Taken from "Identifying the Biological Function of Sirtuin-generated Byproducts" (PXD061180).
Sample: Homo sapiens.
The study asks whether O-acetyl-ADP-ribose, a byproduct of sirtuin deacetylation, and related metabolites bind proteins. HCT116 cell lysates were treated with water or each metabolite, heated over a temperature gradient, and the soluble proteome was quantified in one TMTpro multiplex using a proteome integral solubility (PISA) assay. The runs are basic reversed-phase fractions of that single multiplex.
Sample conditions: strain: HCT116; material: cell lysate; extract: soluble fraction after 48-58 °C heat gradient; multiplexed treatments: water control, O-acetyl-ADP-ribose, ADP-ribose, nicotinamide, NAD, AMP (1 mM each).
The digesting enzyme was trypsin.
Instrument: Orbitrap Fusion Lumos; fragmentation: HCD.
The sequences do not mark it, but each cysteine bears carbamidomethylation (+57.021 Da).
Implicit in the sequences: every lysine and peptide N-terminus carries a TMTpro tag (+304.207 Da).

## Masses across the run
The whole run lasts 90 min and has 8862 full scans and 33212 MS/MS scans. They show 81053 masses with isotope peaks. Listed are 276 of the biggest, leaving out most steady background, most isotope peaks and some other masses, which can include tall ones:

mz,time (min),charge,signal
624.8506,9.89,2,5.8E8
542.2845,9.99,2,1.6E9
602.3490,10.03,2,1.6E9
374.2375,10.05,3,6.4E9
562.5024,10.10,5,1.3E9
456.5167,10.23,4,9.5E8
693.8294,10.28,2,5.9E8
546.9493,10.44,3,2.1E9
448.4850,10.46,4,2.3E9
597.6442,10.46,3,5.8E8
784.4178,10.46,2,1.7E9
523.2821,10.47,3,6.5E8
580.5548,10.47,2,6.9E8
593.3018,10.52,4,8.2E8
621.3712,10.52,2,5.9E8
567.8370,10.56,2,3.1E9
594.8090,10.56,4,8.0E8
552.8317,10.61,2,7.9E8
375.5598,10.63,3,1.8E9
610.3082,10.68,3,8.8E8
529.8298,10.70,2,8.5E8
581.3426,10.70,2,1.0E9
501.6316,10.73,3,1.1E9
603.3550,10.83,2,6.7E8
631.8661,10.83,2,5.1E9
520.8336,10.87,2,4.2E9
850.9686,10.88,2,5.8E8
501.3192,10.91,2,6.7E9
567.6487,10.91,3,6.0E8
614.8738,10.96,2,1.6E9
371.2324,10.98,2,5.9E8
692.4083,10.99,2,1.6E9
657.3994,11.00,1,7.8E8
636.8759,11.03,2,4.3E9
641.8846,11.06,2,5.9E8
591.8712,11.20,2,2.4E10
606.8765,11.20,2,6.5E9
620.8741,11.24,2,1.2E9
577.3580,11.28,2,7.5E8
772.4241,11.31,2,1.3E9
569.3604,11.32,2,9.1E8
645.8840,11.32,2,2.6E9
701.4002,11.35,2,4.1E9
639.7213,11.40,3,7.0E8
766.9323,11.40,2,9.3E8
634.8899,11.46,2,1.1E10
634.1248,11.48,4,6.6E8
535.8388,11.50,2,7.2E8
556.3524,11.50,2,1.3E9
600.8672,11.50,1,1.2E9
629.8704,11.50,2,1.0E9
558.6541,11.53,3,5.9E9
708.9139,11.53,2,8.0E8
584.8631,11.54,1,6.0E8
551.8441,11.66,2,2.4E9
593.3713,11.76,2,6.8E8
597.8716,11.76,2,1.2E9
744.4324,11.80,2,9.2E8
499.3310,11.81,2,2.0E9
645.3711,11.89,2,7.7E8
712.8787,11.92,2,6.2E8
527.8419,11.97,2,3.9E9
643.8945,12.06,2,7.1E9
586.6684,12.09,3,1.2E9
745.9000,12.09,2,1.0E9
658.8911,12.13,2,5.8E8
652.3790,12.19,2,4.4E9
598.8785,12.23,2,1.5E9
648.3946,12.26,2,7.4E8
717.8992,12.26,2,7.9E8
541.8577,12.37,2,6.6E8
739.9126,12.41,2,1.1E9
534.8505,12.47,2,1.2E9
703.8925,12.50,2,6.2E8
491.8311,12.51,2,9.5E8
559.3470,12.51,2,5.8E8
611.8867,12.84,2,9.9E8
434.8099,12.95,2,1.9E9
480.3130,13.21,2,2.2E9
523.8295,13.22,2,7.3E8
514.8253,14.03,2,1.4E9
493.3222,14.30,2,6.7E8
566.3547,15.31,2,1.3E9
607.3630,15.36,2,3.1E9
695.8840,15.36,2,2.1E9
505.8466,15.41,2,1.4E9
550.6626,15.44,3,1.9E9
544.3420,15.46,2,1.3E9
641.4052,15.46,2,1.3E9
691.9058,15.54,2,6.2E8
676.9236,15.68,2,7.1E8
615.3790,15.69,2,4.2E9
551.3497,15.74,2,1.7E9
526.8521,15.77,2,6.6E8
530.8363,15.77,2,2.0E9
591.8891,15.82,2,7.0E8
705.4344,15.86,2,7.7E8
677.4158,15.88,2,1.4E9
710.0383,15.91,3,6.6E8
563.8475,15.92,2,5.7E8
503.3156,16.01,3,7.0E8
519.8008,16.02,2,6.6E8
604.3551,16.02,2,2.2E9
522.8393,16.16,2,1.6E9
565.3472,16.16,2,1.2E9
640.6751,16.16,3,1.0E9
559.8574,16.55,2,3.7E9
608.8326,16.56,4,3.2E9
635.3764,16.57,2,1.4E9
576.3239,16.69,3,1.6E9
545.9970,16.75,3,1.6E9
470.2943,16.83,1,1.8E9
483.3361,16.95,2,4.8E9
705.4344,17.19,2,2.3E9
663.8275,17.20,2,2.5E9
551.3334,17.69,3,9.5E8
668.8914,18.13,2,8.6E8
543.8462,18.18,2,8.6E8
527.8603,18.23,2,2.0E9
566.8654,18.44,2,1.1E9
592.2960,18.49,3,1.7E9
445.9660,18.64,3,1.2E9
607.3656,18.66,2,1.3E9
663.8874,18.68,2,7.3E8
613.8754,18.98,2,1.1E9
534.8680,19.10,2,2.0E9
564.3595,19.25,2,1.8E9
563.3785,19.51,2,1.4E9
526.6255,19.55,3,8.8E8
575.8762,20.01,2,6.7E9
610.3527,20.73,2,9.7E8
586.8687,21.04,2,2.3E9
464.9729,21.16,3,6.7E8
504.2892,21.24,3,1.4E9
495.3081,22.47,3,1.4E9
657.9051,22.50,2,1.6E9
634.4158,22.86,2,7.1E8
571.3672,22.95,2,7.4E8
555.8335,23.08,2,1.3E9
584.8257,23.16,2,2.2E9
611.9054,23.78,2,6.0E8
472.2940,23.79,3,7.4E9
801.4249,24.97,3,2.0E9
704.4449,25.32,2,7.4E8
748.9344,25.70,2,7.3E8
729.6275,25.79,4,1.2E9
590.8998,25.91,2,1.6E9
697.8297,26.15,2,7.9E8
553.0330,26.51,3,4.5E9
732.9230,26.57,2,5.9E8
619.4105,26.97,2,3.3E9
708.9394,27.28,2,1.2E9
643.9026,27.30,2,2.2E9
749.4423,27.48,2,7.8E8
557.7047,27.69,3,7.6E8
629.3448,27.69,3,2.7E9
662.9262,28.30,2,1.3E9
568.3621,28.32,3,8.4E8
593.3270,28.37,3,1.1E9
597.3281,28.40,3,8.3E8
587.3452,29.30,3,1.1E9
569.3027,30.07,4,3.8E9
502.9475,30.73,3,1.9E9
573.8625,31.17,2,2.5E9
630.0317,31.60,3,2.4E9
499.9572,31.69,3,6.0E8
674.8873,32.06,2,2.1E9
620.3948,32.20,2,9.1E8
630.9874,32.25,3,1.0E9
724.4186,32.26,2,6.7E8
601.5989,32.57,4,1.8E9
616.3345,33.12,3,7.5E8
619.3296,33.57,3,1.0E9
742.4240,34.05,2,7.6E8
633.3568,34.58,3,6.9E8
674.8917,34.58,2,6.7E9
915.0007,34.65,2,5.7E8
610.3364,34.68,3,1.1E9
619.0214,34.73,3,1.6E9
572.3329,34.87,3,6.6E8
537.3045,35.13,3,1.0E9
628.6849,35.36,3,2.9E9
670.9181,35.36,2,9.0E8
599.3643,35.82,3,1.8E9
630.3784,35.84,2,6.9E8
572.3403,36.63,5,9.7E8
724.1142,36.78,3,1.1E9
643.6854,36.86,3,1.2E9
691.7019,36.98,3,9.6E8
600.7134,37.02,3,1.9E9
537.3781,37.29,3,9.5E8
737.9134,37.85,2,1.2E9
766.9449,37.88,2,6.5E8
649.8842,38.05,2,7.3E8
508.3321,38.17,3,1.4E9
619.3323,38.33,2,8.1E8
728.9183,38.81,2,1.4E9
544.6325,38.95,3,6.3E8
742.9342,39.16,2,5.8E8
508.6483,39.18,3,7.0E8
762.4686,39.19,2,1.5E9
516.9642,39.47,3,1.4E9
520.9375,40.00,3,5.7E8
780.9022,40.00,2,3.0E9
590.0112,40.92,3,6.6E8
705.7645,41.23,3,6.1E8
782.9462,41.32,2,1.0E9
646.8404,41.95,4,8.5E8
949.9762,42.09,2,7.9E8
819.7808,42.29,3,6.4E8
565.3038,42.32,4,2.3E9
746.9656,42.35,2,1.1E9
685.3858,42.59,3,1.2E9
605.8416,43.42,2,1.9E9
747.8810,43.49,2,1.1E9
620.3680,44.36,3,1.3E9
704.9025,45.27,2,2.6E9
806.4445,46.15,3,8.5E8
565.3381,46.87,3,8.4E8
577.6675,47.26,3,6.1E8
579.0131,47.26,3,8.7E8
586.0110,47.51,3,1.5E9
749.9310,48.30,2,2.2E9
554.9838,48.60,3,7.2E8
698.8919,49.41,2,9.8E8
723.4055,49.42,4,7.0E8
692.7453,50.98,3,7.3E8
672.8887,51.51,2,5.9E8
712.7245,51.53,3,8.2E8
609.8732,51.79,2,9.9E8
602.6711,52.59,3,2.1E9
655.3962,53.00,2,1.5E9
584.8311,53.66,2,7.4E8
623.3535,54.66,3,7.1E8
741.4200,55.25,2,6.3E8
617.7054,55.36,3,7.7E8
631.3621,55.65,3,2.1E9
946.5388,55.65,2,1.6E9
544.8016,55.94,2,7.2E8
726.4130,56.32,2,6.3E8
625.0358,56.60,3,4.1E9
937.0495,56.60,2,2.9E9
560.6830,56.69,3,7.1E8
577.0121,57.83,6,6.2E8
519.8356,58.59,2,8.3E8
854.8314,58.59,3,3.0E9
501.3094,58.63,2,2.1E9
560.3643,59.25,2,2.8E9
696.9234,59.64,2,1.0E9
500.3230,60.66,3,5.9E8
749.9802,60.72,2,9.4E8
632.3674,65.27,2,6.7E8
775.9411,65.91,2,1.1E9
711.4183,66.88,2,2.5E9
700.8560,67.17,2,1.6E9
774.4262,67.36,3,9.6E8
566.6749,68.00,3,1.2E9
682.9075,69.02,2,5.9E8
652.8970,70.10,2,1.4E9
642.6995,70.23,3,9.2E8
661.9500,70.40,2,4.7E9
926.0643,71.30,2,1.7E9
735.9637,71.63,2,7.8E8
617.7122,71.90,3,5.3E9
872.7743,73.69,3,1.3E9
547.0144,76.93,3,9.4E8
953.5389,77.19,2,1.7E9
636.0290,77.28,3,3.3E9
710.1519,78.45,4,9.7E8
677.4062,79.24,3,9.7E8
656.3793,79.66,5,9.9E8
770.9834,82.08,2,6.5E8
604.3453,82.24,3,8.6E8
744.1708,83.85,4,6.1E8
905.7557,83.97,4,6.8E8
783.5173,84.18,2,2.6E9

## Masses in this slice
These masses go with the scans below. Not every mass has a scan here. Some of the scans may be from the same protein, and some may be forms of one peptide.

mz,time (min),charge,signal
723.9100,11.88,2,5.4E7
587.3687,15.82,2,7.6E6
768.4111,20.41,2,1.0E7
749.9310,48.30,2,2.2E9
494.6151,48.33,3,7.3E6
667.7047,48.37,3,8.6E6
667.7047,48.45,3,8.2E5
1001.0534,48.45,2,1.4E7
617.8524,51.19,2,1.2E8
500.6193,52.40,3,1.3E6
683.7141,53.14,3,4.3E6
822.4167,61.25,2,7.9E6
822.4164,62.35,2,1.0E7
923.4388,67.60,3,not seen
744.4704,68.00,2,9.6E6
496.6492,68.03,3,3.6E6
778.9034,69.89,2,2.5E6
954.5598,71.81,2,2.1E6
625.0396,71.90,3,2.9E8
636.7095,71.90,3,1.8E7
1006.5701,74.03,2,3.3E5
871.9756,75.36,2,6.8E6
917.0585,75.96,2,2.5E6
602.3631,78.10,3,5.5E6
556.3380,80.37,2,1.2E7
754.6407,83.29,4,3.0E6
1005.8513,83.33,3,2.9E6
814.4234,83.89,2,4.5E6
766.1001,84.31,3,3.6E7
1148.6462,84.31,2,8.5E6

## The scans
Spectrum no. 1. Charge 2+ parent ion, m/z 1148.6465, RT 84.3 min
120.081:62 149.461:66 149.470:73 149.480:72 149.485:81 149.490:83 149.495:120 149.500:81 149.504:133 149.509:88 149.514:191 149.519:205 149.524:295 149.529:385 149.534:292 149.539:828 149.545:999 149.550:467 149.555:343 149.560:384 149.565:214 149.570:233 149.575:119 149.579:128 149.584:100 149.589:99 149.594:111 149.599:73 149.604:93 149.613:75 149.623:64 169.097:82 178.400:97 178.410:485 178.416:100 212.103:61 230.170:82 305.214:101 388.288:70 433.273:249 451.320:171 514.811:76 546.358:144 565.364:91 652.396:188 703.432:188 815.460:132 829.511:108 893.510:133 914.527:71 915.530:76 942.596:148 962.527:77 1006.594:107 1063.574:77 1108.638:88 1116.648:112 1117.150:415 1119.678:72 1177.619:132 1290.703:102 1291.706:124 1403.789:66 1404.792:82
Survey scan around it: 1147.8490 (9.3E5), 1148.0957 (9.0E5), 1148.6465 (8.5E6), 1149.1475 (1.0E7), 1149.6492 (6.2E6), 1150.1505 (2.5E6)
Ions assigned: y1 +K at 451.32, y2 +N at 565.36, y3 +S at 652.40, y4 +Y at 815.46, y5 +F at 962.53, y6 +T at 1063.57, y7 +N at 1177.62, y8 +I at 1290.70, y9 +I at 1403.79, b1 +Q at 433.27, b2 +L at 546.36, b5 +M(+15.99)SL at 893.51, b6 +I at 1006.59, b7 +I at 1119.68, b5-CH4SO at 829.51, b6-CH4SO at 942.60, precursor-CH4SO++ at 1116.65, F immonium at 120.08, tag ion at 305.21, y8 M+1 at 1291.71, y9 M+1 at 1404.79
Sequences that fit:
1. QLM(+15.99)SLIINTFYSNK: 99%
From: Heat shock protein HSP 90-beta (HSP90AB1, P08238) (or a close relative)

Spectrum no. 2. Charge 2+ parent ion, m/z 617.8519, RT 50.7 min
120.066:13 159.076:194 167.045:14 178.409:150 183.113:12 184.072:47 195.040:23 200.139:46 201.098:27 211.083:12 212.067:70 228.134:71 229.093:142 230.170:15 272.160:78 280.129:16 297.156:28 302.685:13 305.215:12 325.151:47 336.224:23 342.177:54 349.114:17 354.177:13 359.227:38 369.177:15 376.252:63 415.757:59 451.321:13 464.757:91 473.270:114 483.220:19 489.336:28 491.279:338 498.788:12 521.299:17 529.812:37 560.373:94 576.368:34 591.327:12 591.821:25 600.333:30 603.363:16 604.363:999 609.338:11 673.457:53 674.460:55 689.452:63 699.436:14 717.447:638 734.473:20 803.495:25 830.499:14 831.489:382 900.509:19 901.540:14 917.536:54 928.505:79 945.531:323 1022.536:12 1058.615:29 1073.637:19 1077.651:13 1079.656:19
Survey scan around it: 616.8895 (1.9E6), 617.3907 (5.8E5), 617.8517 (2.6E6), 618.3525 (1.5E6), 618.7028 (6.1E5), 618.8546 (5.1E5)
Ions assigned: y1 +T at 120.07, b1 +A at 376.25, b2 +D at 491.28, b3 +L at 604.36, b4 +I at 717.45, b5 +N at 831.49, b6 +N at 945.53, b7 +L at 1058.62, y2-H2O at 159.08, y3-H2O at 272.16, b2-H2O at 473.27, b4-H2O at 699.44, b6-NH3 at 928.51, a3 at 576.37, a4 at 689.45, a5 at 803.50, a6 at 917.54, precursor-NH3++ at 609.34, internal-IN-CO at 200.14, internal-NN-CO at 201.10, internal-IN at 228.13, internal-NN at 229.09, internal-INN at 342.18, tag ion at 305.22
Sequences that fit:
1. ADLINNLGT: 99%
From: Heat shock protein HSP 90-beta (HSP90AB1, P08238) (or a close relative)

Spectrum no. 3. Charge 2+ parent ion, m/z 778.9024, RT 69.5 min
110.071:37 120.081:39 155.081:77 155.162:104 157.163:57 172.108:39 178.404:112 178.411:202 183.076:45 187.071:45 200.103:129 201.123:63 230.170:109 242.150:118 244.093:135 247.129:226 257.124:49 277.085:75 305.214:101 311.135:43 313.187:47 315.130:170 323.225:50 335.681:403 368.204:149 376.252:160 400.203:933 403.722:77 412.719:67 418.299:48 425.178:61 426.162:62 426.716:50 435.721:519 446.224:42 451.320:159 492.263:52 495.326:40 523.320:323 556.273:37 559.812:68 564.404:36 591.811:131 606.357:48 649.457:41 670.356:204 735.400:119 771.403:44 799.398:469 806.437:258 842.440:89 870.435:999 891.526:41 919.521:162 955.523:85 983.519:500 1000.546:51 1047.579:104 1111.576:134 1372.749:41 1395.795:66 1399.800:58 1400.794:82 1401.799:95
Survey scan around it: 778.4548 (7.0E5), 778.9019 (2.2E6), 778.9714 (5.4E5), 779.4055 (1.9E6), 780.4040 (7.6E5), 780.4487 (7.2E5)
Ions assigned: y2 +DI at 247.13, y5 +AGA at 446.22, b1 +A at 376.25, b2 +F at 523.32, b3 +M(+15.99) at 670.36, b4 +E at 799.40, b5 +A at 870.44, b6 +L at 983.52, b7 +Q at 1111.58, y6-H2O at 556.27, b3-CH4SO at 606.36, b4-CH4SO at 735.40, b5-CH4SO at 806.44, b6-CH4SO at 919.52, b7-CH4SO at 1047.58, a2 at 495.33, a4 at 771.40, a5 at 842.44, a6 at 955.52, internal-AGA at 200.10, internal-GAD at 244.09, internal-QAG at 257.12, internal-ALQ at 313.19, internal-AGAD at 315.13, F immonium at 120.08, tag ion at 305.21
Sequences that fit:
1. AFM(+15.99)EALQAGADI: 99%
From: Heat shock protein HSP 90-beta (HSP90AB1, P08238) (or a close relative)

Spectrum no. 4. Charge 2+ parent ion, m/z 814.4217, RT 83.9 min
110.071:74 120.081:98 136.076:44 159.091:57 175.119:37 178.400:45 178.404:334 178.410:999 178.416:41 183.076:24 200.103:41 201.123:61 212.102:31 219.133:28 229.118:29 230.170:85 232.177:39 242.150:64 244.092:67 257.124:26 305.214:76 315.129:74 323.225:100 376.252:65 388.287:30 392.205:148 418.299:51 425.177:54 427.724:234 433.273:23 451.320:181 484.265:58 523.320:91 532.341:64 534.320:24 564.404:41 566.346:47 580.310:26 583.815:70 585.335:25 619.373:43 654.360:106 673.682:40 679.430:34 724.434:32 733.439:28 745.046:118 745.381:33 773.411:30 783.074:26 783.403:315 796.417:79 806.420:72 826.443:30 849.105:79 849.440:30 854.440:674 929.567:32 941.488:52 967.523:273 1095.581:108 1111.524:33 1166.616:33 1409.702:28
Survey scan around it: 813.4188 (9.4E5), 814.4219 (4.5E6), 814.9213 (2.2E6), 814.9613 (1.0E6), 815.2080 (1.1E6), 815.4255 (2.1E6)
Ions assigned: y2 +IS at 219.13, b1 +A at 376.25, b2 +F at 523.32, b3 +M at 654.36, b4 +E at 783.40, b5 +A at 854.44, b6 +L at 967.52, b7 +Q at 1095.58, b8 +A at 1166.62, b11 +GAD at 1409.70, y2-H2O at 201.12, a5 at 826.44, internal-AGA at 200.10, internal-GAD at 244.09, internal-QAG at 257.12, internal-AGAD at 315.13, F immonium at 120.08, tag ion at 305.21
Sequences that fit:
1. AFMEALQAGADIS: 99%
From: Heat shock protein HSP 90-beta (HSP90AB1, P08238) (or a close relative)

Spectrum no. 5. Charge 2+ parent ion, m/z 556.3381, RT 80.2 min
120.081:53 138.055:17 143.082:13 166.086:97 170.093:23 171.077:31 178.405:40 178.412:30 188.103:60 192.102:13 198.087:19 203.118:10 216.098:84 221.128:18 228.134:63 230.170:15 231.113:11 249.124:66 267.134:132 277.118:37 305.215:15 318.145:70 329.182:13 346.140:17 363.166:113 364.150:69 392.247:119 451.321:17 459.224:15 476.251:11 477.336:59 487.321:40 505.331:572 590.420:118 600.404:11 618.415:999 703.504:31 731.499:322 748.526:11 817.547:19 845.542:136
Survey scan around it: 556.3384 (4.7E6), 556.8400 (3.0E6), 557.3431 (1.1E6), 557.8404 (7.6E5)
Ions assigned: y1 +F at 166.09, y2 +T at 267.13, b1 +S at 392.25, b2 +L at 505.33, b3 +I at 618.42, b4 +I at 731.50, b5 +N at 845.54, y2-H2O at 249.12, y3-H2O at 363.17, y3-NH3 at 364.15, y4-H2O at 476.25, b2-H2O at 487.32, b3-H2O at 600.40, a2 at 477.34, a3 at 590.42, a4 at 703.50, a5 at 817.55, internal-NT-CO at 188.10, internal-NT-H2O at 198.09, internal-NT at 216.10, internal-IN at 228.13, internal-INT at 329.18, F immonium at 120.08, tag ion at 305.22
Sequences that fit:
1. SLIINTF: 99%
From: Heat shock protein HSP 90-beta (HSP90AB1, P08238) (or a close relative)

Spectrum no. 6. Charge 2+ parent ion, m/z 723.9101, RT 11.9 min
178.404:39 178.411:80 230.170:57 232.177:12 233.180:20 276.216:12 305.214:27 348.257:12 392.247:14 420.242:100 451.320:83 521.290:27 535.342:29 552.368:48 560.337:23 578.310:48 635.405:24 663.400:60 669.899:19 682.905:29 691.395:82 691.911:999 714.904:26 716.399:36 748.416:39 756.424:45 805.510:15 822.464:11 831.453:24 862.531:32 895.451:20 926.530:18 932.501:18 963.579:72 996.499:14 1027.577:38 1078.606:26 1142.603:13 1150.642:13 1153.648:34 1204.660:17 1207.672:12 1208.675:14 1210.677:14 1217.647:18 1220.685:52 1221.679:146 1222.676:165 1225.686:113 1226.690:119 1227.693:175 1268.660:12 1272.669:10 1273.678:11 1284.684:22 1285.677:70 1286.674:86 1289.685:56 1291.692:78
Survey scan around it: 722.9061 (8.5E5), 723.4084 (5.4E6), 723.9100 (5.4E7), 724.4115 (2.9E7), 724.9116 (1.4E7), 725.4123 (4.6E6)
Ions assigned: y1 +K at 451.32, y2 +T at 552.37, y4 +GM(+15.99) at 756.42, y6 +GI at 926.53, y7 +T at 1027.58, b1 +D at 420.24, b2 +T at 521.29, b3 +G at 578.31, b4 +I at 691.40, b5 +G at 748.42, b6 +M(+15.99) at 895.45, b7 +T at 996.50, y2-NH3 at 535.34, y3-CH4SO at 635.41, y5-CH4SO at 805.51, y6-CH4SO at 862.53, y7-CH4SO at 963.58, b6-CH4SO at 831.45, b7-CH4SO at 932.50, a1 at 392.25, a4 at 663.40, precursor-CH4SO++ at 691.91, precursor-H2O++ at 714.90, tag ion at 305.21
Sequences that fit:
1. DTGIGM(+15.99)TK: 99%
From: Heat shock protein HSP 90-beta (HSP90AB1, P08238) (or a close relative)

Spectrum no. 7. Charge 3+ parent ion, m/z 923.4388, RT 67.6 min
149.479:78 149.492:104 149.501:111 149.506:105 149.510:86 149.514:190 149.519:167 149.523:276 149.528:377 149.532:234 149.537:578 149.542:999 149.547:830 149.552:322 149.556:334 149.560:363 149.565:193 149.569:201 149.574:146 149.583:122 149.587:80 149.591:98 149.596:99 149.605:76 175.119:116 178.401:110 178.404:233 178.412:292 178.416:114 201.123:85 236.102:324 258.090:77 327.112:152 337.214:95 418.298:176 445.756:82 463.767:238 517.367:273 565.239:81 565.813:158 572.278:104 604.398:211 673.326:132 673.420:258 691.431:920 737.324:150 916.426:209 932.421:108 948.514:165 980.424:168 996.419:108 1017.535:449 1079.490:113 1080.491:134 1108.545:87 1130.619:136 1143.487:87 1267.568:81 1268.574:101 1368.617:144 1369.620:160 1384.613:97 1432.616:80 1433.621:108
Ions assigned: no ion series assigned
Sequences that fit: unassigned

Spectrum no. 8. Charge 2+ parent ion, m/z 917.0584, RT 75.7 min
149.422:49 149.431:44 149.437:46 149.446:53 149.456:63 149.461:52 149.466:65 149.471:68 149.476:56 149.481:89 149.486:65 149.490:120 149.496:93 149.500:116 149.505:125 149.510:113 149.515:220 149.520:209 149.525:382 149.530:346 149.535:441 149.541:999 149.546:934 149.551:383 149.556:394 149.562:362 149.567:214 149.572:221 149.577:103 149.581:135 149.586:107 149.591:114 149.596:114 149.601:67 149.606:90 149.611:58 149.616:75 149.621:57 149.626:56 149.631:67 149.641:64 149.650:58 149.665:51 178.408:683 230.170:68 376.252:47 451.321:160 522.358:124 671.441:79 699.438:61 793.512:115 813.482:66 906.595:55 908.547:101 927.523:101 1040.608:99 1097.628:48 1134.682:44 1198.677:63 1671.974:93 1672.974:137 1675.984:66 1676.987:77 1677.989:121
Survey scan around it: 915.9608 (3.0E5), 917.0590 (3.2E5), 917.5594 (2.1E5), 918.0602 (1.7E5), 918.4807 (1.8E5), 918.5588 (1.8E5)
Ions assigned: y1 +K at 451.32, y2 +A at 522.36, y5 +GTI at 793.51, y6 +L at 906.60, y8 +NN at 1134.68, b1 +A at 376.25, b4 +D(-18.01)LI at 699.44, b5 +N at 813.48, b6 +N at 927.52, b7 +L at 1040.61, b8 +G at 1097.63, b9 +T at 1198.68, a4 at 671.44, precursor-NH3++ at 908.55
Sequences that fit:
1. AD(-18.01)LINNLGTIAK: 40%
2. something else: 60%
From: Heat shock protein HSP 90-beta (HSP90AB1, P08238) (or a close relative), if the peptide is right

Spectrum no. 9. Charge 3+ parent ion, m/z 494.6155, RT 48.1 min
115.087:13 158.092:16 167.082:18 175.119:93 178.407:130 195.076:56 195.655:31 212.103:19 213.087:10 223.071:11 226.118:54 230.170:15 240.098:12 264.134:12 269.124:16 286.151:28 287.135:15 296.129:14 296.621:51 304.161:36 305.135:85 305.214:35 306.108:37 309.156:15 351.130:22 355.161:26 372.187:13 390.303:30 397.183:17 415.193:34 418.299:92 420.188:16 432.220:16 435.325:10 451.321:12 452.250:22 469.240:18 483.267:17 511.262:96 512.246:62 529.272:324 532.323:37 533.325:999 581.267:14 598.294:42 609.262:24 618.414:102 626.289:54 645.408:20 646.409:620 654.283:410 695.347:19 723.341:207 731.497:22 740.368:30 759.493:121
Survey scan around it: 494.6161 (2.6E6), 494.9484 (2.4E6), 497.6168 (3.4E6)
Ions assigned: no ion series assigned
Sequences that fit: none found

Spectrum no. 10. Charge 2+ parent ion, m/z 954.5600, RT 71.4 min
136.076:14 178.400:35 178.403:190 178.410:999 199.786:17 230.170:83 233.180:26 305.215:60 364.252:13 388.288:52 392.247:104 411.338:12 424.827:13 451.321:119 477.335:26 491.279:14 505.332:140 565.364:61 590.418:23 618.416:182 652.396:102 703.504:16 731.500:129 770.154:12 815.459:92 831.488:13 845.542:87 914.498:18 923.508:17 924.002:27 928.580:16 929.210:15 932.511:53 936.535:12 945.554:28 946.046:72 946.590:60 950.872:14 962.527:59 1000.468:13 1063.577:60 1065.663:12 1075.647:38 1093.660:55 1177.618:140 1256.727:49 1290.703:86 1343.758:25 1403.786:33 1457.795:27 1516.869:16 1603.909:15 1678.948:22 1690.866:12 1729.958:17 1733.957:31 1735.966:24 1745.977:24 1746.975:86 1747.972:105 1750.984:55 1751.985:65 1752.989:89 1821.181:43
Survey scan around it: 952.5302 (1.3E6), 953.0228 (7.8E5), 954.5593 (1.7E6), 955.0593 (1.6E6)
Relative to scan 5, this peptide measures about 796.44 Da heavier. Shared peaks include that scan's b1, b2, b3, b4 and b5. Shifted by that mass: scan 5's y1 to 962.53 (y5 here), y2 to 1063.58 (y6 here).
Ions assigned: y1 +K at 451.32, y2 +N at 565.36, y3 +S at 652.40, y4 +Y at 815.46, y5 +F at 962.53, y6 +T at 1063.58, y7 +N at 1177.62, y8 +I at 1290.70, y9 +I at 1403.79, y10 +L at 1516.87, b1 +S at 392.25, b2 +L at 505.33, b3 +I at 618.42, b4 +I at 731.50, b5 +N at 845.54, b6 +T at 946.59, b7 +F at 1093.66, b8 +Y at 1256.73, b9 +S at 1343.76, b10 +N at 1457.80, b6-H2O at 928.58, b7-H2O at 1075.65, a1 at 364.25, a2 at 477.34, a3 at 590.42, a4 at 703.50, a7 at 1065.66, precursor-H2O++ at 945.55, precursor-NH3++ at 946.05, Y immonium at 136.08, tag ion at 305.22
Sequences that fit:
1. SLIINTFYSNK: 99%
From: Heat shock protein HSP 90-beta (HSP90AB1, P08238) (or a close relative)

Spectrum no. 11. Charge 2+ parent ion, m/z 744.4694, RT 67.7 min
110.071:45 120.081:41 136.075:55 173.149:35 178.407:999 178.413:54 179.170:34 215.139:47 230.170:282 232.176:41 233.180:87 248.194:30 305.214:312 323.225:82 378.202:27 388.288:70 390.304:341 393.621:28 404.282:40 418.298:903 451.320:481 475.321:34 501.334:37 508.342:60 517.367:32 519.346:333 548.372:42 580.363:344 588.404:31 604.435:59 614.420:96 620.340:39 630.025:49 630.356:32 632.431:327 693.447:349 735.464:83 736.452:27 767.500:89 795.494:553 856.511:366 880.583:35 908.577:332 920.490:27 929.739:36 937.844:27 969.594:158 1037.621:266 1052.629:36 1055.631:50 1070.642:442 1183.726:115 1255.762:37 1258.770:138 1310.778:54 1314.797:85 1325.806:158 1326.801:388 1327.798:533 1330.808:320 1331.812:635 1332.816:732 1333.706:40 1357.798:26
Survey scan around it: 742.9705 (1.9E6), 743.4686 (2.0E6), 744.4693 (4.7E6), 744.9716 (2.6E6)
Ions assigned: y1 +K at 451.32, y2 +E at 580.36, y3 +L at 693.45, y4 +Y at 856.51, y5 +L at 969.59, y6 +T at 1070.64, b1 +I at 418.30, b2 +T at 519.35, b3 +L at 632.43, b4 +Y at 795.49, b5 +L at 908.58, b6 +E at 1037.62, y6-H2O at 1052.63, b2-H2O at 501.33, b3-H2O at 614.42, a1 at 390.30, a3 at 604.44, a4 at 767.50, a5 at 880.58, precursor-H2O++ at 735.46, internal-TL at 215.14, internal-TLY at 378.20, Y immonium at 136.08, tag ion at 305.21
Sequences that fit:
1. ITLYLEK: 99%
From: Heat shock protein HSP 90-beta (HSP90AB1, P08238) (or a close relative)

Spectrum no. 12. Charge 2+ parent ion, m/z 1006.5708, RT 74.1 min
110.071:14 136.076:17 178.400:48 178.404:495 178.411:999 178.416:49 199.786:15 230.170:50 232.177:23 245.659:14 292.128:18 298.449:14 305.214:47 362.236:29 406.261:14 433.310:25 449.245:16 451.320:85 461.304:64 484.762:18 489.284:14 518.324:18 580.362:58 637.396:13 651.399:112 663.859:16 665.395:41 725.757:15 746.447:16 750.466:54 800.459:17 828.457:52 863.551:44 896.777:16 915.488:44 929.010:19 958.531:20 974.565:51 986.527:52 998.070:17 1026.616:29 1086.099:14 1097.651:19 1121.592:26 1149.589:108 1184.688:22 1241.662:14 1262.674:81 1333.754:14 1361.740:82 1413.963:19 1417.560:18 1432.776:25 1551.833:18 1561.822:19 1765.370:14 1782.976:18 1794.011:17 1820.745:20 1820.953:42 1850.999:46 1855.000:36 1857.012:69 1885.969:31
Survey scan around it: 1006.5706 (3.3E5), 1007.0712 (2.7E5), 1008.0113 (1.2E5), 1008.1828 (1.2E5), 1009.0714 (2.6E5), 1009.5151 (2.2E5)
Ions assigned: y1 +K at 451.32, y2 +E at 580.36, y3 +A at 651.40, y4 +V at 750.47, y5 +L at 863.55, y6 +Y at 1026.62, y7 +A at 1097.65, y8 +S at 1184.69, y11 +GFY at 1551.83, b1 +G at 362.24, b2 +V at 461.30, b3 +G at 518.32, b4 +F at 665.40, b5 +Y at 828.46, b6 +S at 915.49, b7 +A at 986.53, b8 +Y at 1149.59, b9 +L at 1262.67, b10 +V at 1361.74, b11 +A at 1432.78, b12 +E at 1561.82, a2 at 433.31, a4 at 637.40, a5 at 800.46, a7 at 958.53, a8 at 1121.59, a10 at 1333.75, Y immonium at 136.08, tag ion at 305.21
Sequences that fit:
1. GVGFYSAYLVAEK: 99%
From: Heat shock protein HSP 90-beta (HSP90AB1, P08238) (or a close relative)

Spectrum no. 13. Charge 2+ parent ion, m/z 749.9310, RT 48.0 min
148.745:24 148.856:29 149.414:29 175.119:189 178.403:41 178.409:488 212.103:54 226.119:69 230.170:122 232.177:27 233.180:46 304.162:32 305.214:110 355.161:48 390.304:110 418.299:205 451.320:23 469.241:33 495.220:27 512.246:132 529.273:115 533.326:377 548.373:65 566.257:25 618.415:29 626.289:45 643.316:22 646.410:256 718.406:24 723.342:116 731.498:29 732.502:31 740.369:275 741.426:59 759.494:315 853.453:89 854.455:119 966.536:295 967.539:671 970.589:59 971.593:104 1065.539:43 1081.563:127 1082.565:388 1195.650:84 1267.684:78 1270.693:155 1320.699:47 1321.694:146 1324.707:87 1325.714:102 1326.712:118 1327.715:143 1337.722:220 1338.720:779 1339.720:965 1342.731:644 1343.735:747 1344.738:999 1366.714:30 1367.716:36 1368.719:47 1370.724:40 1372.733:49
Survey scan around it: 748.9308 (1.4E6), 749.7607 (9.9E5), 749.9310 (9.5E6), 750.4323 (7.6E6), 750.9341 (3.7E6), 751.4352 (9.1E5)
Ions assigned: y1 +R at 175.12, y2 +E at 304.16, y4 +PQ at 529.27, y5 +N at 643.32, y6 +P at 740.37, y7 +I at 853.45, y8 +I at 966.54, y9 +D at 1081.56, b1 +I at 418.30, b2 +D at 533.33, b3 +I at 646.41, b4 +I at 759.49, b6 +PN at 970.59, y4-NH3 at 512.25, y5-NH3 at 626.29, y6-NH3 at 723.34, a1 at 390.30, a3 at 618.42, a4 at 731.50, internal-PQE at 355.16, internal-PNPQE at 566.26, tag ion at 305.21
Sequences that fit:
1. IDIIPNPQER: 99%
From: Heat shock protein HSP 90-beta (HSP90AB1, P08238) (or a close relative)

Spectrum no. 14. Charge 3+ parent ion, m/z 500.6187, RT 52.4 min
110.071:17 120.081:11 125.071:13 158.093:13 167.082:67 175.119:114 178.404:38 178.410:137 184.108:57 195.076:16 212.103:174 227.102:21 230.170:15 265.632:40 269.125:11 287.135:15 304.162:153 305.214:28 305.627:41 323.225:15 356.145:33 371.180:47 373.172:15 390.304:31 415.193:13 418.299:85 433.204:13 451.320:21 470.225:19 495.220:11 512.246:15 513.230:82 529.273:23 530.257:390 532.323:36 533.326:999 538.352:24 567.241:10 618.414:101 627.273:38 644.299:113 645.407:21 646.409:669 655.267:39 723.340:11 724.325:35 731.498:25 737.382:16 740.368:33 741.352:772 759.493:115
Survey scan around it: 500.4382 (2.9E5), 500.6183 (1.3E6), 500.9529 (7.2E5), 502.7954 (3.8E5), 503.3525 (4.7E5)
Against scan 13, this peptide measures about 0.99 Da heavier. The peaks in common include scan 13's b1, b2, b3, b4, y1 and y2. Moved by the same mass: scan 13's y4 to 530.26, y5 to 644.30, y6 to 741.35.
Ions assigned: y1 +R at 175.12, y2 +E at 304.16, y3 +Q(+0.98) at 433.20, y4 +P at 530.26, y4++ at 265.63, y5 +N at 644.30, y6 +P at 741.35, y6++ at 371.18, b1 +I at 418.30, b2 +D at 533.33, b3 +I at 646.41, b4 +I at 759.49, y1-NH3 at 158.09, y2-NH3 at 287.14, y3-H2O at 415.19, y4-H2O at 512.25, y4-NH3 at 513.23, y5-NH3 at 627.27, y6-H2O at 723.34, y6-NH3 at 724.33, a1 at 390.30, a3 at 618.41, a4 at 731.50, internal-PN-CO at 184.11, internal-PN at 212.10, internal-PQ(+0.98) at 227.10, internal-PQ(+0.98)E at 356.15, internal-PNPQ(+0.98)E at 567.24, tag ion at 305.21
Sequences that fit:
1. IDIIPNPQ(+0.98)ER: 99%
From: Heat shock protein HSP 90-beta (HSP90AB1, P08238) (or a close relative)

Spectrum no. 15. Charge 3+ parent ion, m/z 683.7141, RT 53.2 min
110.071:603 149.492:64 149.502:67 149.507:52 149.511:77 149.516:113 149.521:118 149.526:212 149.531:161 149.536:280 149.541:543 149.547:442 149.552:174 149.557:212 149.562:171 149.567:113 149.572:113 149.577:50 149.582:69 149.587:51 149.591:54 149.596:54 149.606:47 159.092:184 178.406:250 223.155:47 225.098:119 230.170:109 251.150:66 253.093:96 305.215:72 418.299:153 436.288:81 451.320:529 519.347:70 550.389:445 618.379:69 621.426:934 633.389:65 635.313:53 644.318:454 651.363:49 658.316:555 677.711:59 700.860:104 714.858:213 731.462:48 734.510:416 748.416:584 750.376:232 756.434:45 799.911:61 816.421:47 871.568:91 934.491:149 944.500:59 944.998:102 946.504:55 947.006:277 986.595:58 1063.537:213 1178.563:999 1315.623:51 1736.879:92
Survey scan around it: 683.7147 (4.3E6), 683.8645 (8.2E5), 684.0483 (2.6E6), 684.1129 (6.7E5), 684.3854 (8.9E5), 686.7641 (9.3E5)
Ions assigned: y1 +K at 451.32, y2 +V at 550.39, y3 +A at 621.43, y4 +L at 734.51, y5 +H at 871.57, y5++ at 436.29, y6 +D at 986.60, y8++ +WE at 651.36, y11++ +TND at 816.42, b1 +L at 418.30, b2 +T at 519.35, b3 +N at 633.39, b4 +D at 748.42, b5 +W at 934.49, b6 +E at 1063.54, b7 +D at 1178.56, b8 +H at 1315.62, b8++ at 658.32, b9++ +L at 714.86, b10++ +A at 750.38, b11++ +V at 799.91, precursor-H2O+++ at 677.71, internal-HL-CO at 223.16, internal-DH-CO at 225.10, internal-HL at 251.15, internal-DH at 253.09, H immonium at 110.07, W immonium at 159.09, tag ion at 305.22
Sequences that fit:
1. LTNDWEDHLAVK: 99%
From: Heat shock protein HSP 90-beta (HSP90AB1, P08238) (or a close relative)

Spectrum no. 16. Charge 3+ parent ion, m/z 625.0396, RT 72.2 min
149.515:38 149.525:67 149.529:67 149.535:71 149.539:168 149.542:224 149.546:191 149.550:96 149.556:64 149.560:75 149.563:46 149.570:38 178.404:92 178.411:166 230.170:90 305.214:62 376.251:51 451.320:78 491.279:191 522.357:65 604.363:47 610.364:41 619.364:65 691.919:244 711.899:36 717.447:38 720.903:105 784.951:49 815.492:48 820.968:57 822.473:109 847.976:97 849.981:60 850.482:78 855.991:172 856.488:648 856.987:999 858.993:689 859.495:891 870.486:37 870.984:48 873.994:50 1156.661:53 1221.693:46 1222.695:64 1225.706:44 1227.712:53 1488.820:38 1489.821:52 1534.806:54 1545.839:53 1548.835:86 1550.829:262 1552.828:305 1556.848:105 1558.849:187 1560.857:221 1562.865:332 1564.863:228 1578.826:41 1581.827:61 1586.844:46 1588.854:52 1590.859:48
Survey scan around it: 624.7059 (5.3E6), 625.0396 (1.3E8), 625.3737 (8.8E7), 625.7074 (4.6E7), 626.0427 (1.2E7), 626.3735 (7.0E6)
Ions assigned: no ion series assigned
Sequences that fit: unassigned

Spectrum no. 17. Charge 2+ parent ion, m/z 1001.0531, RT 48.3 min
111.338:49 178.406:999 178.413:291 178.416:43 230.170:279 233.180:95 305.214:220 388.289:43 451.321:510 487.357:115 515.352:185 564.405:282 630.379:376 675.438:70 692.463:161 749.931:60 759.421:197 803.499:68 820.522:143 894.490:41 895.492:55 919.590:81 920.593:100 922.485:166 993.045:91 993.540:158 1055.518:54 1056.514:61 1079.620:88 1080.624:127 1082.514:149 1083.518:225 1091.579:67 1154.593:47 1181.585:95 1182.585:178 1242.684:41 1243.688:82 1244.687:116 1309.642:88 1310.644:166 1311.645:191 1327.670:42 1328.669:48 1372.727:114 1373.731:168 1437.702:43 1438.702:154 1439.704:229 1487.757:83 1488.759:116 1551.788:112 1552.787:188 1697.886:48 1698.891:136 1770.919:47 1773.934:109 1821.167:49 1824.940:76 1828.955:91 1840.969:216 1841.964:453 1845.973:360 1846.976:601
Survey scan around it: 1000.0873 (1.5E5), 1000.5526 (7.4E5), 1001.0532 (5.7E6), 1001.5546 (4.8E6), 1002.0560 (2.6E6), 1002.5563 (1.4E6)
Ions assigned: y1 +K at 451.32, y2 +L at 564.41, y3 +Q at 692.46, y4 +Q at 820.52, y5 +V at 919.59, y6 +C at 1079.62, y7 +Y at 1242.68, b2 +PI at 515.35, b3 +D at 630.38, b4 +E at 759.42, b5 +Y at 922.49, b6 +C at 1082.51, b7 +V at 1181.59, b8 +Q at 1309.64, b9 +Q at 1437.70, y3-NH3 at 675.44, y4-NH3 at 803.50, a2 at 487.36, a5 at 894.49, tag ion at 305.21
Sequences that fit:
1. PIDEYCVQQLK: 99%
From: Heat shock protein HSP 90-beta (HSP90AB1, P08238) (or a close relative)

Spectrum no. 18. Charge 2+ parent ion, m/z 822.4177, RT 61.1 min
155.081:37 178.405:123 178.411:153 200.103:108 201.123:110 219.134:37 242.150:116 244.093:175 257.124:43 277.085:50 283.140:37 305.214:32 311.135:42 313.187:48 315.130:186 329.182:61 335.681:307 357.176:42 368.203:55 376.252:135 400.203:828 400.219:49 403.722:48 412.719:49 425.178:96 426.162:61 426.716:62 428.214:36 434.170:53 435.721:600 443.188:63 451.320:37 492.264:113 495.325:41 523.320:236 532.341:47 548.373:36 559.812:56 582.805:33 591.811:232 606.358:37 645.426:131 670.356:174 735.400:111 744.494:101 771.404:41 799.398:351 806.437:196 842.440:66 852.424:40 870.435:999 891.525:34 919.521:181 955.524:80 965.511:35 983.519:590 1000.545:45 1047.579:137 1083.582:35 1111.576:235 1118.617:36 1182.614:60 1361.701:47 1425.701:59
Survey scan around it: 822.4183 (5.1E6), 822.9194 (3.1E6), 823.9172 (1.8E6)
Compared with scan 4, this peptide measures about 15.99 Da heavier. Shared peaks include that scan's b1, b2 and y2. Moved by the same mass: scan 4's b3 to 670.36, b4 to 799.40, b5 to 870.44, b6 to 983.52, b7 to 1111.58.
Ions assigned: y2 +IS at 219.13, b1 +A at 376.25, b2 +F at 523.32, b3 +M(+15.99) at 670.36, b4 +E at 799.40, b5 +A at 870.44, b6 +L at 983.52, b7 +Q at 1111.58, b8 +A at 1182.61, b11 +GAD at 1425.70, y2-H2O at 201.12, b3-CH4SO at 606.36, b4-CH4SO at 735.40, b5-CH4SO at 806.44, b5-H2O at 852.42, b6-CH4SO at 919.52, b6-H2O at 965.51, b7-CH4SO at 1047.58, b8-CH4SO at 1118.62, b11-CH4SO at 1361.70, a2 at 495.33, a4 at 771.40, a5 at 842.44, a6 at 955.52, a7 at 1083.58, internal-AGA at 200.10, internal-GAD at 244.09, internal-QAG at 257.12, internal-ALQ at 313.19, internal-AGAD at 315.13, internal-GADI at 357.18, tag ion at 305.21
Sequences that fit:
1. AFM(+15.99)EALQAGADIS: 99%
From: Heat shock protein HSP 90-beta (HSP90AB1, P08238) (or a close relative)

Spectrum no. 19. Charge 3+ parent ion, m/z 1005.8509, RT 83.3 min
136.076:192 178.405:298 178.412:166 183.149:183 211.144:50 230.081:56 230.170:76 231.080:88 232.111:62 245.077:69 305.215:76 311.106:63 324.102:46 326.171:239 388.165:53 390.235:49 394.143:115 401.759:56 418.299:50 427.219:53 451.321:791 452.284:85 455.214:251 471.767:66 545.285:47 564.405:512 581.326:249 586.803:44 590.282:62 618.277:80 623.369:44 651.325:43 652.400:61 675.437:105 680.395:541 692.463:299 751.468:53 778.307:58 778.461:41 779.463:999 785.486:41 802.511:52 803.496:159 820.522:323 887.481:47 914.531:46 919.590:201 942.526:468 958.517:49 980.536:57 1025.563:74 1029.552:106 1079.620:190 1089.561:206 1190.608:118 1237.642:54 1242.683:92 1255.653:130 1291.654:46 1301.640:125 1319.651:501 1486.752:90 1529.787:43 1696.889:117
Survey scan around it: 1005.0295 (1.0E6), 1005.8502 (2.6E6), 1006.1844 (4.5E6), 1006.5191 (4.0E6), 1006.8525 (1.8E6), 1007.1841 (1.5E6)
Relative to scan 17, the neutral mass is about 1014.44 Da heavier. The peaks in common include scan 17's y1, y2, y3, y4, y5, y6 and y7. Moved by the same mass: scan 17's b2 to 1529.79 (b10 here).
Ions assigned: y1 +K at 451.32, y2 +L at 564.41, y3 +Q at 692.46, y4 +Q at 820.52, y5 +V at 919.59, y6 +C at 1079.62, y7 +Y at 1242.68, y9 +DE at 1486.75, y11 +PI at 1696.89, b1 +F at 452.28, b2 +E at 581.33, b3 +V at 680.40, b4 +V at 779.46, b5 +Y at 942.53, b6 +M(+15.99) at 1089.56, b7 +T at 1190.61, b8 +E at 1319.65, b10 +PI at 1529.79, y3-NH3 at 675.44, y4-H2O at 802.51, y4-NH3 at 803.50, b6-CH4SO at 1025.56, b8-CH4SO at 1255.65, b8-H2O at 1301.64, a3 at 652.40, a4 at 751.47, a5 at 914.53, a8 at 1291.65, internal-PI-CO at 183.15, internal-PI at 211.14, internal-DE at 245.08, internal-YM(+15.99) at 311.11, internal-YC at 324.10, internal-PID at 326.17, internal-CVQ at 388.17, internal-EPID at 455.21, internal-PIDEY at 618.28, internal-PIDEYC at 778.31, Y immonium at 136.08, tag ion at 305.22
Sequences that fit:
1. FEVVYM(+15.99)TEPIDEYCVQQLK: 99%
From: Heat shock protein HSP 90-beta (HSP90AB1, P08238) (or a close relative)

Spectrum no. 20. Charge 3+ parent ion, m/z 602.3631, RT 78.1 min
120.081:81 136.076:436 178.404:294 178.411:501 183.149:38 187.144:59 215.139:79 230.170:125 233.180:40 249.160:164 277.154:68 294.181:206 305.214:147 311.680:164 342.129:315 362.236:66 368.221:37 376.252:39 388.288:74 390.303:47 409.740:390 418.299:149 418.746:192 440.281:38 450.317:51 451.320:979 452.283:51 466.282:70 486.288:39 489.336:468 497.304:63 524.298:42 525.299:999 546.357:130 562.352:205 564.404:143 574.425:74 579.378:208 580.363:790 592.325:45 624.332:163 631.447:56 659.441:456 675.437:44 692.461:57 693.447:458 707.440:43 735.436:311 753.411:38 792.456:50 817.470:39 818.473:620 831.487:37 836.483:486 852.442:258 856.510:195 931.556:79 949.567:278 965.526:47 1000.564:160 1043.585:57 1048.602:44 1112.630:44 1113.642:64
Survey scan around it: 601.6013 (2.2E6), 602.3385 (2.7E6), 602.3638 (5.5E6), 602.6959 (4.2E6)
Compared with scan 11, this peptide measures about 317.14 Da heavier. The peaks in common include that scan's y1, y2, y3 and y4. Shifted by that mass: that scan's b1 to 735.44 (b4 here), b2 to 836.48 (b5 here), b3 to 949.57 (b6 here), b4 to 1112.63 (b7 here).
Ions assigned: y1 +K at 451.32, y2 +E at 580.36, y3 +L at 693.45, y4 +Y at 856.51, b1 +G at 362.24, b2 +Y at 525.30, b4 +PI at 735.44, b5 +T at 836.48, b6 +L at 949.57, b7 +Y at 1112.63, y2-H2O at 562.35, y3-H2O at 675.44, b5-H2O at 818.47, b6-H2O at 931.56, a2 at 497.30, a4 at 707.44, internal-IT-CO at 187.14, internal-IT at 215.14, internal-LY-CO at 249.16, internal-LY at 277.15, Y immonium at 136.08, tag ion at 305.21
Sequences that fit:
1. GYPITLYLEK: 99%
From: Heat shock protein HSP 90-beta (HSP90AB1, P08238) (or a close relative)

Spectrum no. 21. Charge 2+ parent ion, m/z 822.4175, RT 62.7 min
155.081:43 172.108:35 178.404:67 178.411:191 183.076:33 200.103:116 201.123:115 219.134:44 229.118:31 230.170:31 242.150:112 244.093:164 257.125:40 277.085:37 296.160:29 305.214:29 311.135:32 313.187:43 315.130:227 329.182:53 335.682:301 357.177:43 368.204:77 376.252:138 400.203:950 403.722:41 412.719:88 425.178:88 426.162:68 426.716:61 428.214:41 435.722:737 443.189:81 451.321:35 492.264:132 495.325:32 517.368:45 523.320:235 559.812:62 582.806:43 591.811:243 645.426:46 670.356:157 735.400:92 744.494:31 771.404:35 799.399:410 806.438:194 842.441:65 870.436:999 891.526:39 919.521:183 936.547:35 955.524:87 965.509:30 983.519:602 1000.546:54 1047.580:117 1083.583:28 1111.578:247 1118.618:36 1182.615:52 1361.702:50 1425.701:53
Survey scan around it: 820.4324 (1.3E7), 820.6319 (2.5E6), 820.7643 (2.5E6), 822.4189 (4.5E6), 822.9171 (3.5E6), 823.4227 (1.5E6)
Same precursor as scan 18, but 2 min later. Recurring here: scan 18's b3, b4, b5, b6, b7, b8, b11 and y2.
Ions assigned: y2 +IS at 219.13, b1 +A at 376.25, b2 +F at 523.32, b3 +M(+15.99) at 670.36, b4 +E at 799.40, b5 +A at 870.44, b6 +L at 983.52, b7 +Q at 1111.58, b8 +A at 1182.62, b11 +GAD at 1425.70, y2-H2O at 201.12, b4-CH4SO at 735.40, b5-CH4SO at 806.44, b6-CH4SO at 919.52, b6-H2O at 965.51, b7-CH4SO at 1047.58, b8-CH4SO at 1118.62, b11-CH4SO at 1361.70, a2 at 495.33, a4 at 771.40, a5 at 842.44, a6 at 955.52, a7 at 1083.58, internal-AGA at 200.10, internal-GAD at 244.09, internal-QAG at 257.13, internal-ALQ at 313.19, internal-AGAD at 315.13, internal-GADI at 357.18, tag ion at 305.21
Sequences that fit:
1. AFM(+15.99)EALQAGADIS: 99%
From: Heat shock protein HSP 90-beta (HSP90AB1, P08238) (or a close relative)

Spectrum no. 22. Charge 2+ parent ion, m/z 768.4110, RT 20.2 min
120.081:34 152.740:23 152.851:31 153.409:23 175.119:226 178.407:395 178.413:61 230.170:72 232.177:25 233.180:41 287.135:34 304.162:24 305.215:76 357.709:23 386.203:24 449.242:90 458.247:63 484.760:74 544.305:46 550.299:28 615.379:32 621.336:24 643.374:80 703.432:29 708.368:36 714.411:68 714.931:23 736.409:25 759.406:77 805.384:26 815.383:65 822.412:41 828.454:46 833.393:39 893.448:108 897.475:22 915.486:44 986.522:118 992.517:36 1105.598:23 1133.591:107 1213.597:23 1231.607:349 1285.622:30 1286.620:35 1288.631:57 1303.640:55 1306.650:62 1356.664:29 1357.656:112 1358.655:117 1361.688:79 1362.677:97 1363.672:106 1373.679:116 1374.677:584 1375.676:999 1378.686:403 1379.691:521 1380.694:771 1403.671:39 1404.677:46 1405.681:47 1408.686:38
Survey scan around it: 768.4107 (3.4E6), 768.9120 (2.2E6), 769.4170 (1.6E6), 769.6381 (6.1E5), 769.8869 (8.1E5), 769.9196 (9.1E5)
Ions assigned: y1 +R at 175.12, y2 +E at 304.16, y4 +FV at 550.30, y5 +A at 621.34, y6 +S at 708.37, y7 +N at 822.41, y8 +A at 893.45, y9 +V at 992.52, b2 +E(-18.01)Q at 544.31, b3 +V at 643.37, b4 +A at 714.41, b5 +N at 828.45, b6 +S at 915.49, b7 +A at 986.52, b8 +F at 1133.59, y2-NH3 at 287.14, y3-NH3 at 386.20, y7-NH3 at 805.38, b6-H2O at 897.48, a3 at 615.38, a8 at 1105.60, precursor-H2O++ at 759.41, F immonium at 120.08, tag ion at 305.22
Sequences that fit:
1. E(-18.01)QVANSAFVER: 90%
From: Heat shock protein HSP 90-beta (HSP90AB1, P08238) (or a close relative)

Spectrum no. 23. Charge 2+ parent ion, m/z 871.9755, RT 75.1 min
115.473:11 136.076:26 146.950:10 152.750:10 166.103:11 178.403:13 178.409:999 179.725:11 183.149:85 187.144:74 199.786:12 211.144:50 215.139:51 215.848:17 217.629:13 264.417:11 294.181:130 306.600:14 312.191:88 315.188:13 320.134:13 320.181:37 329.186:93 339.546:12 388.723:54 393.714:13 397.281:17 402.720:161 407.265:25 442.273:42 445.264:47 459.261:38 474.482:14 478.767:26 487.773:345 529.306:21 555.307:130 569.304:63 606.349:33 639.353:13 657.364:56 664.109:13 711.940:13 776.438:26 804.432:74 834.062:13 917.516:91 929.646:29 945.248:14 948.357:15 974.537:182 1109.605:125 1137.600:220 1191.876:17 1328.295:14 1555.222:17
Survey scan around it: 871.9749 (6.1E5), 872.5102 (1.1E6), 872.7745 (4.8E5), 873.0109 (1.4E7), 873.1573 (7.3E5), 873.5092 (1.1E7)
Ions assigned: y5 at 606.35, b1 +H at 442.27, b2 +S at 529.31, b3 +Q at 657.36, b4 +F at 804.43, b5 +I at 917.52, b6 +G at 974.54, b6++ at 487.77, b7 +Y at 1137.60, b7++ at 569.30, b3-H2O at 639.35, b6-H2O++ at 478.77, a4 at 776.44, a7 at 1109.61, internal-PIT-H2O at 294.18, internal-PIT at 312.19, Y immonium at 136.08
Sequences that fit:
1. HSQFIGYPITLY: 50%
2. HSQFLGYPITLY: 50%
Mass alone cannot separate the I and L versions.
From: Heat shock protein HSP 90-beta (HSP90AB1, P08238) (or a close relative)

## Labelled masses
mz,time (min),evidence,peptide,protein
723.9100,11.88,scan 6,DTGIGM(+15.99)TK,HSP90AB1 (or a close relative)
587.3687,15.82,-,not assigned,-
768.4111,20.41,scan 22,E(-18.01)QVANSAFVER,HSP90AB1 (or a close relative)
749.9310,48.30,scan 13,IDIIPNPQER,HSP90AB1 (or a close relative)
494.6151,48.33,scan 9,not assigned,-
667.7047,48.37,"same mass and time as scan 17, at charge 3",PIDEYCVQQLK,HSP90AB1 (or a close relative)
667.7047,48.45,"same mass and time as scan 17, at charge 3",PIDEYCVQQLK,HSP90AB1 (or a close relative)
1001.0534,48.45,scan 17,PIDEYCVQQLK,HSP90AB1 (or a close relative)
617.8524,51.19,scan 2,ADLINNLGT,HSP90AB1 (or a close relative)
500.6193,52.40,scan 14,IDIIPNPQ(+0.98)ER,HSP90AB1 (or a close relative)
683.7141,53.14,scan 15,LTNDWEDHLAVK,HSP90AB1 (or a close relative)
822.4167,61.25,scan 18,AFM(+15.99)EALQAGADIS,HSP90AB1 (or a close relative)
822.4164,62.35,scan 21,AFM(+15.99)EALQAGADIS,HSP90AB1 (or a close relative)
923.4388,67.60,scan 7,not assigned,-
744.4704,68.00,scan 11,ITLYLEK,HSP90AB1 (or a close relative)
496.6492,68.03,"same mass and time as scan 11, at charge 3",ITLYLEK,HSP90AB1 (or a close relative)
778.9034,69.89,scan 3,AFM(+15.99)EALQAGADI,HSP90AB1 (or a close relative)
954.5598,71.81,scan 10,SLIINTFYSNK,HSP90AB1 (or a close relative)
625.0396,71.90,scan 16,not assigned,-
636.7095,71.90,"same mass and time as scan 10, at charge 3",SLIINTFYSNK,HSP90AB1 (or a close relative)
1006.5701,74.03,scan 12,GVGFYSAYLVAEK,HSP90AB1 (or a close relative)
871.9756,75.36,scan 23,HSQFIGYPITLY (I or L uncertain),HSP90AB1 (or a close relative)
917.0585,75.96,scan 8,AD(-18.01)LINNLGTIAK (only a guess),"HSP90AB1 (or a close relative), if the peptide is right"
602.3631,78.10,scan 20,GYPITLYLEK,HSP90AB1 (or a close relative)
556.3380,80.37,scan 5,SLIINTF,HSP90AB1 (or a close relative)
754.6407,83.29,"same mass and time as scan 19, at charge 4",FEVVYM(+15.99)TEPIDEYCVQQLK,HSP90AB1 (or a close relative)
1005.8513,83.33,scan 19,FEVVYM(+15.99)TEPIDEYCVQQLK,HSP90AB1 (or a close relative)
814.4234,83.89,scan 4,AFMEALQAGADIS,HSP90AB1 (or a close relative)
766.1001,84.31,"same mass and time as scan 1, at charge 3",QLM(+15.99)SLIINTFYSNK,HSP90AB1 (or a close relative)
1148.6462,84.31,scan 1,QLM(+15.99)SLIINTFYSNK,HSP90AB1 (or a close relative)

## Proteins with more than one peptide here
- Scans 1, 2, 3, 4, 5, 6, 10, 11, 12, 13, 14, 15, 17, 18, 19, 20, 21, 22 and 23: 16 peptides of Heat shock protein HSP 90-beta (HSP90AB1, P08238). These scans cover residues 23-36, 73-82, 88-104, 112-124, 130-142, 205-219, 308-319, 492-502 and 508-526 of its 724 residues. Each could also come from a close relative. Scan 8 may belong here too.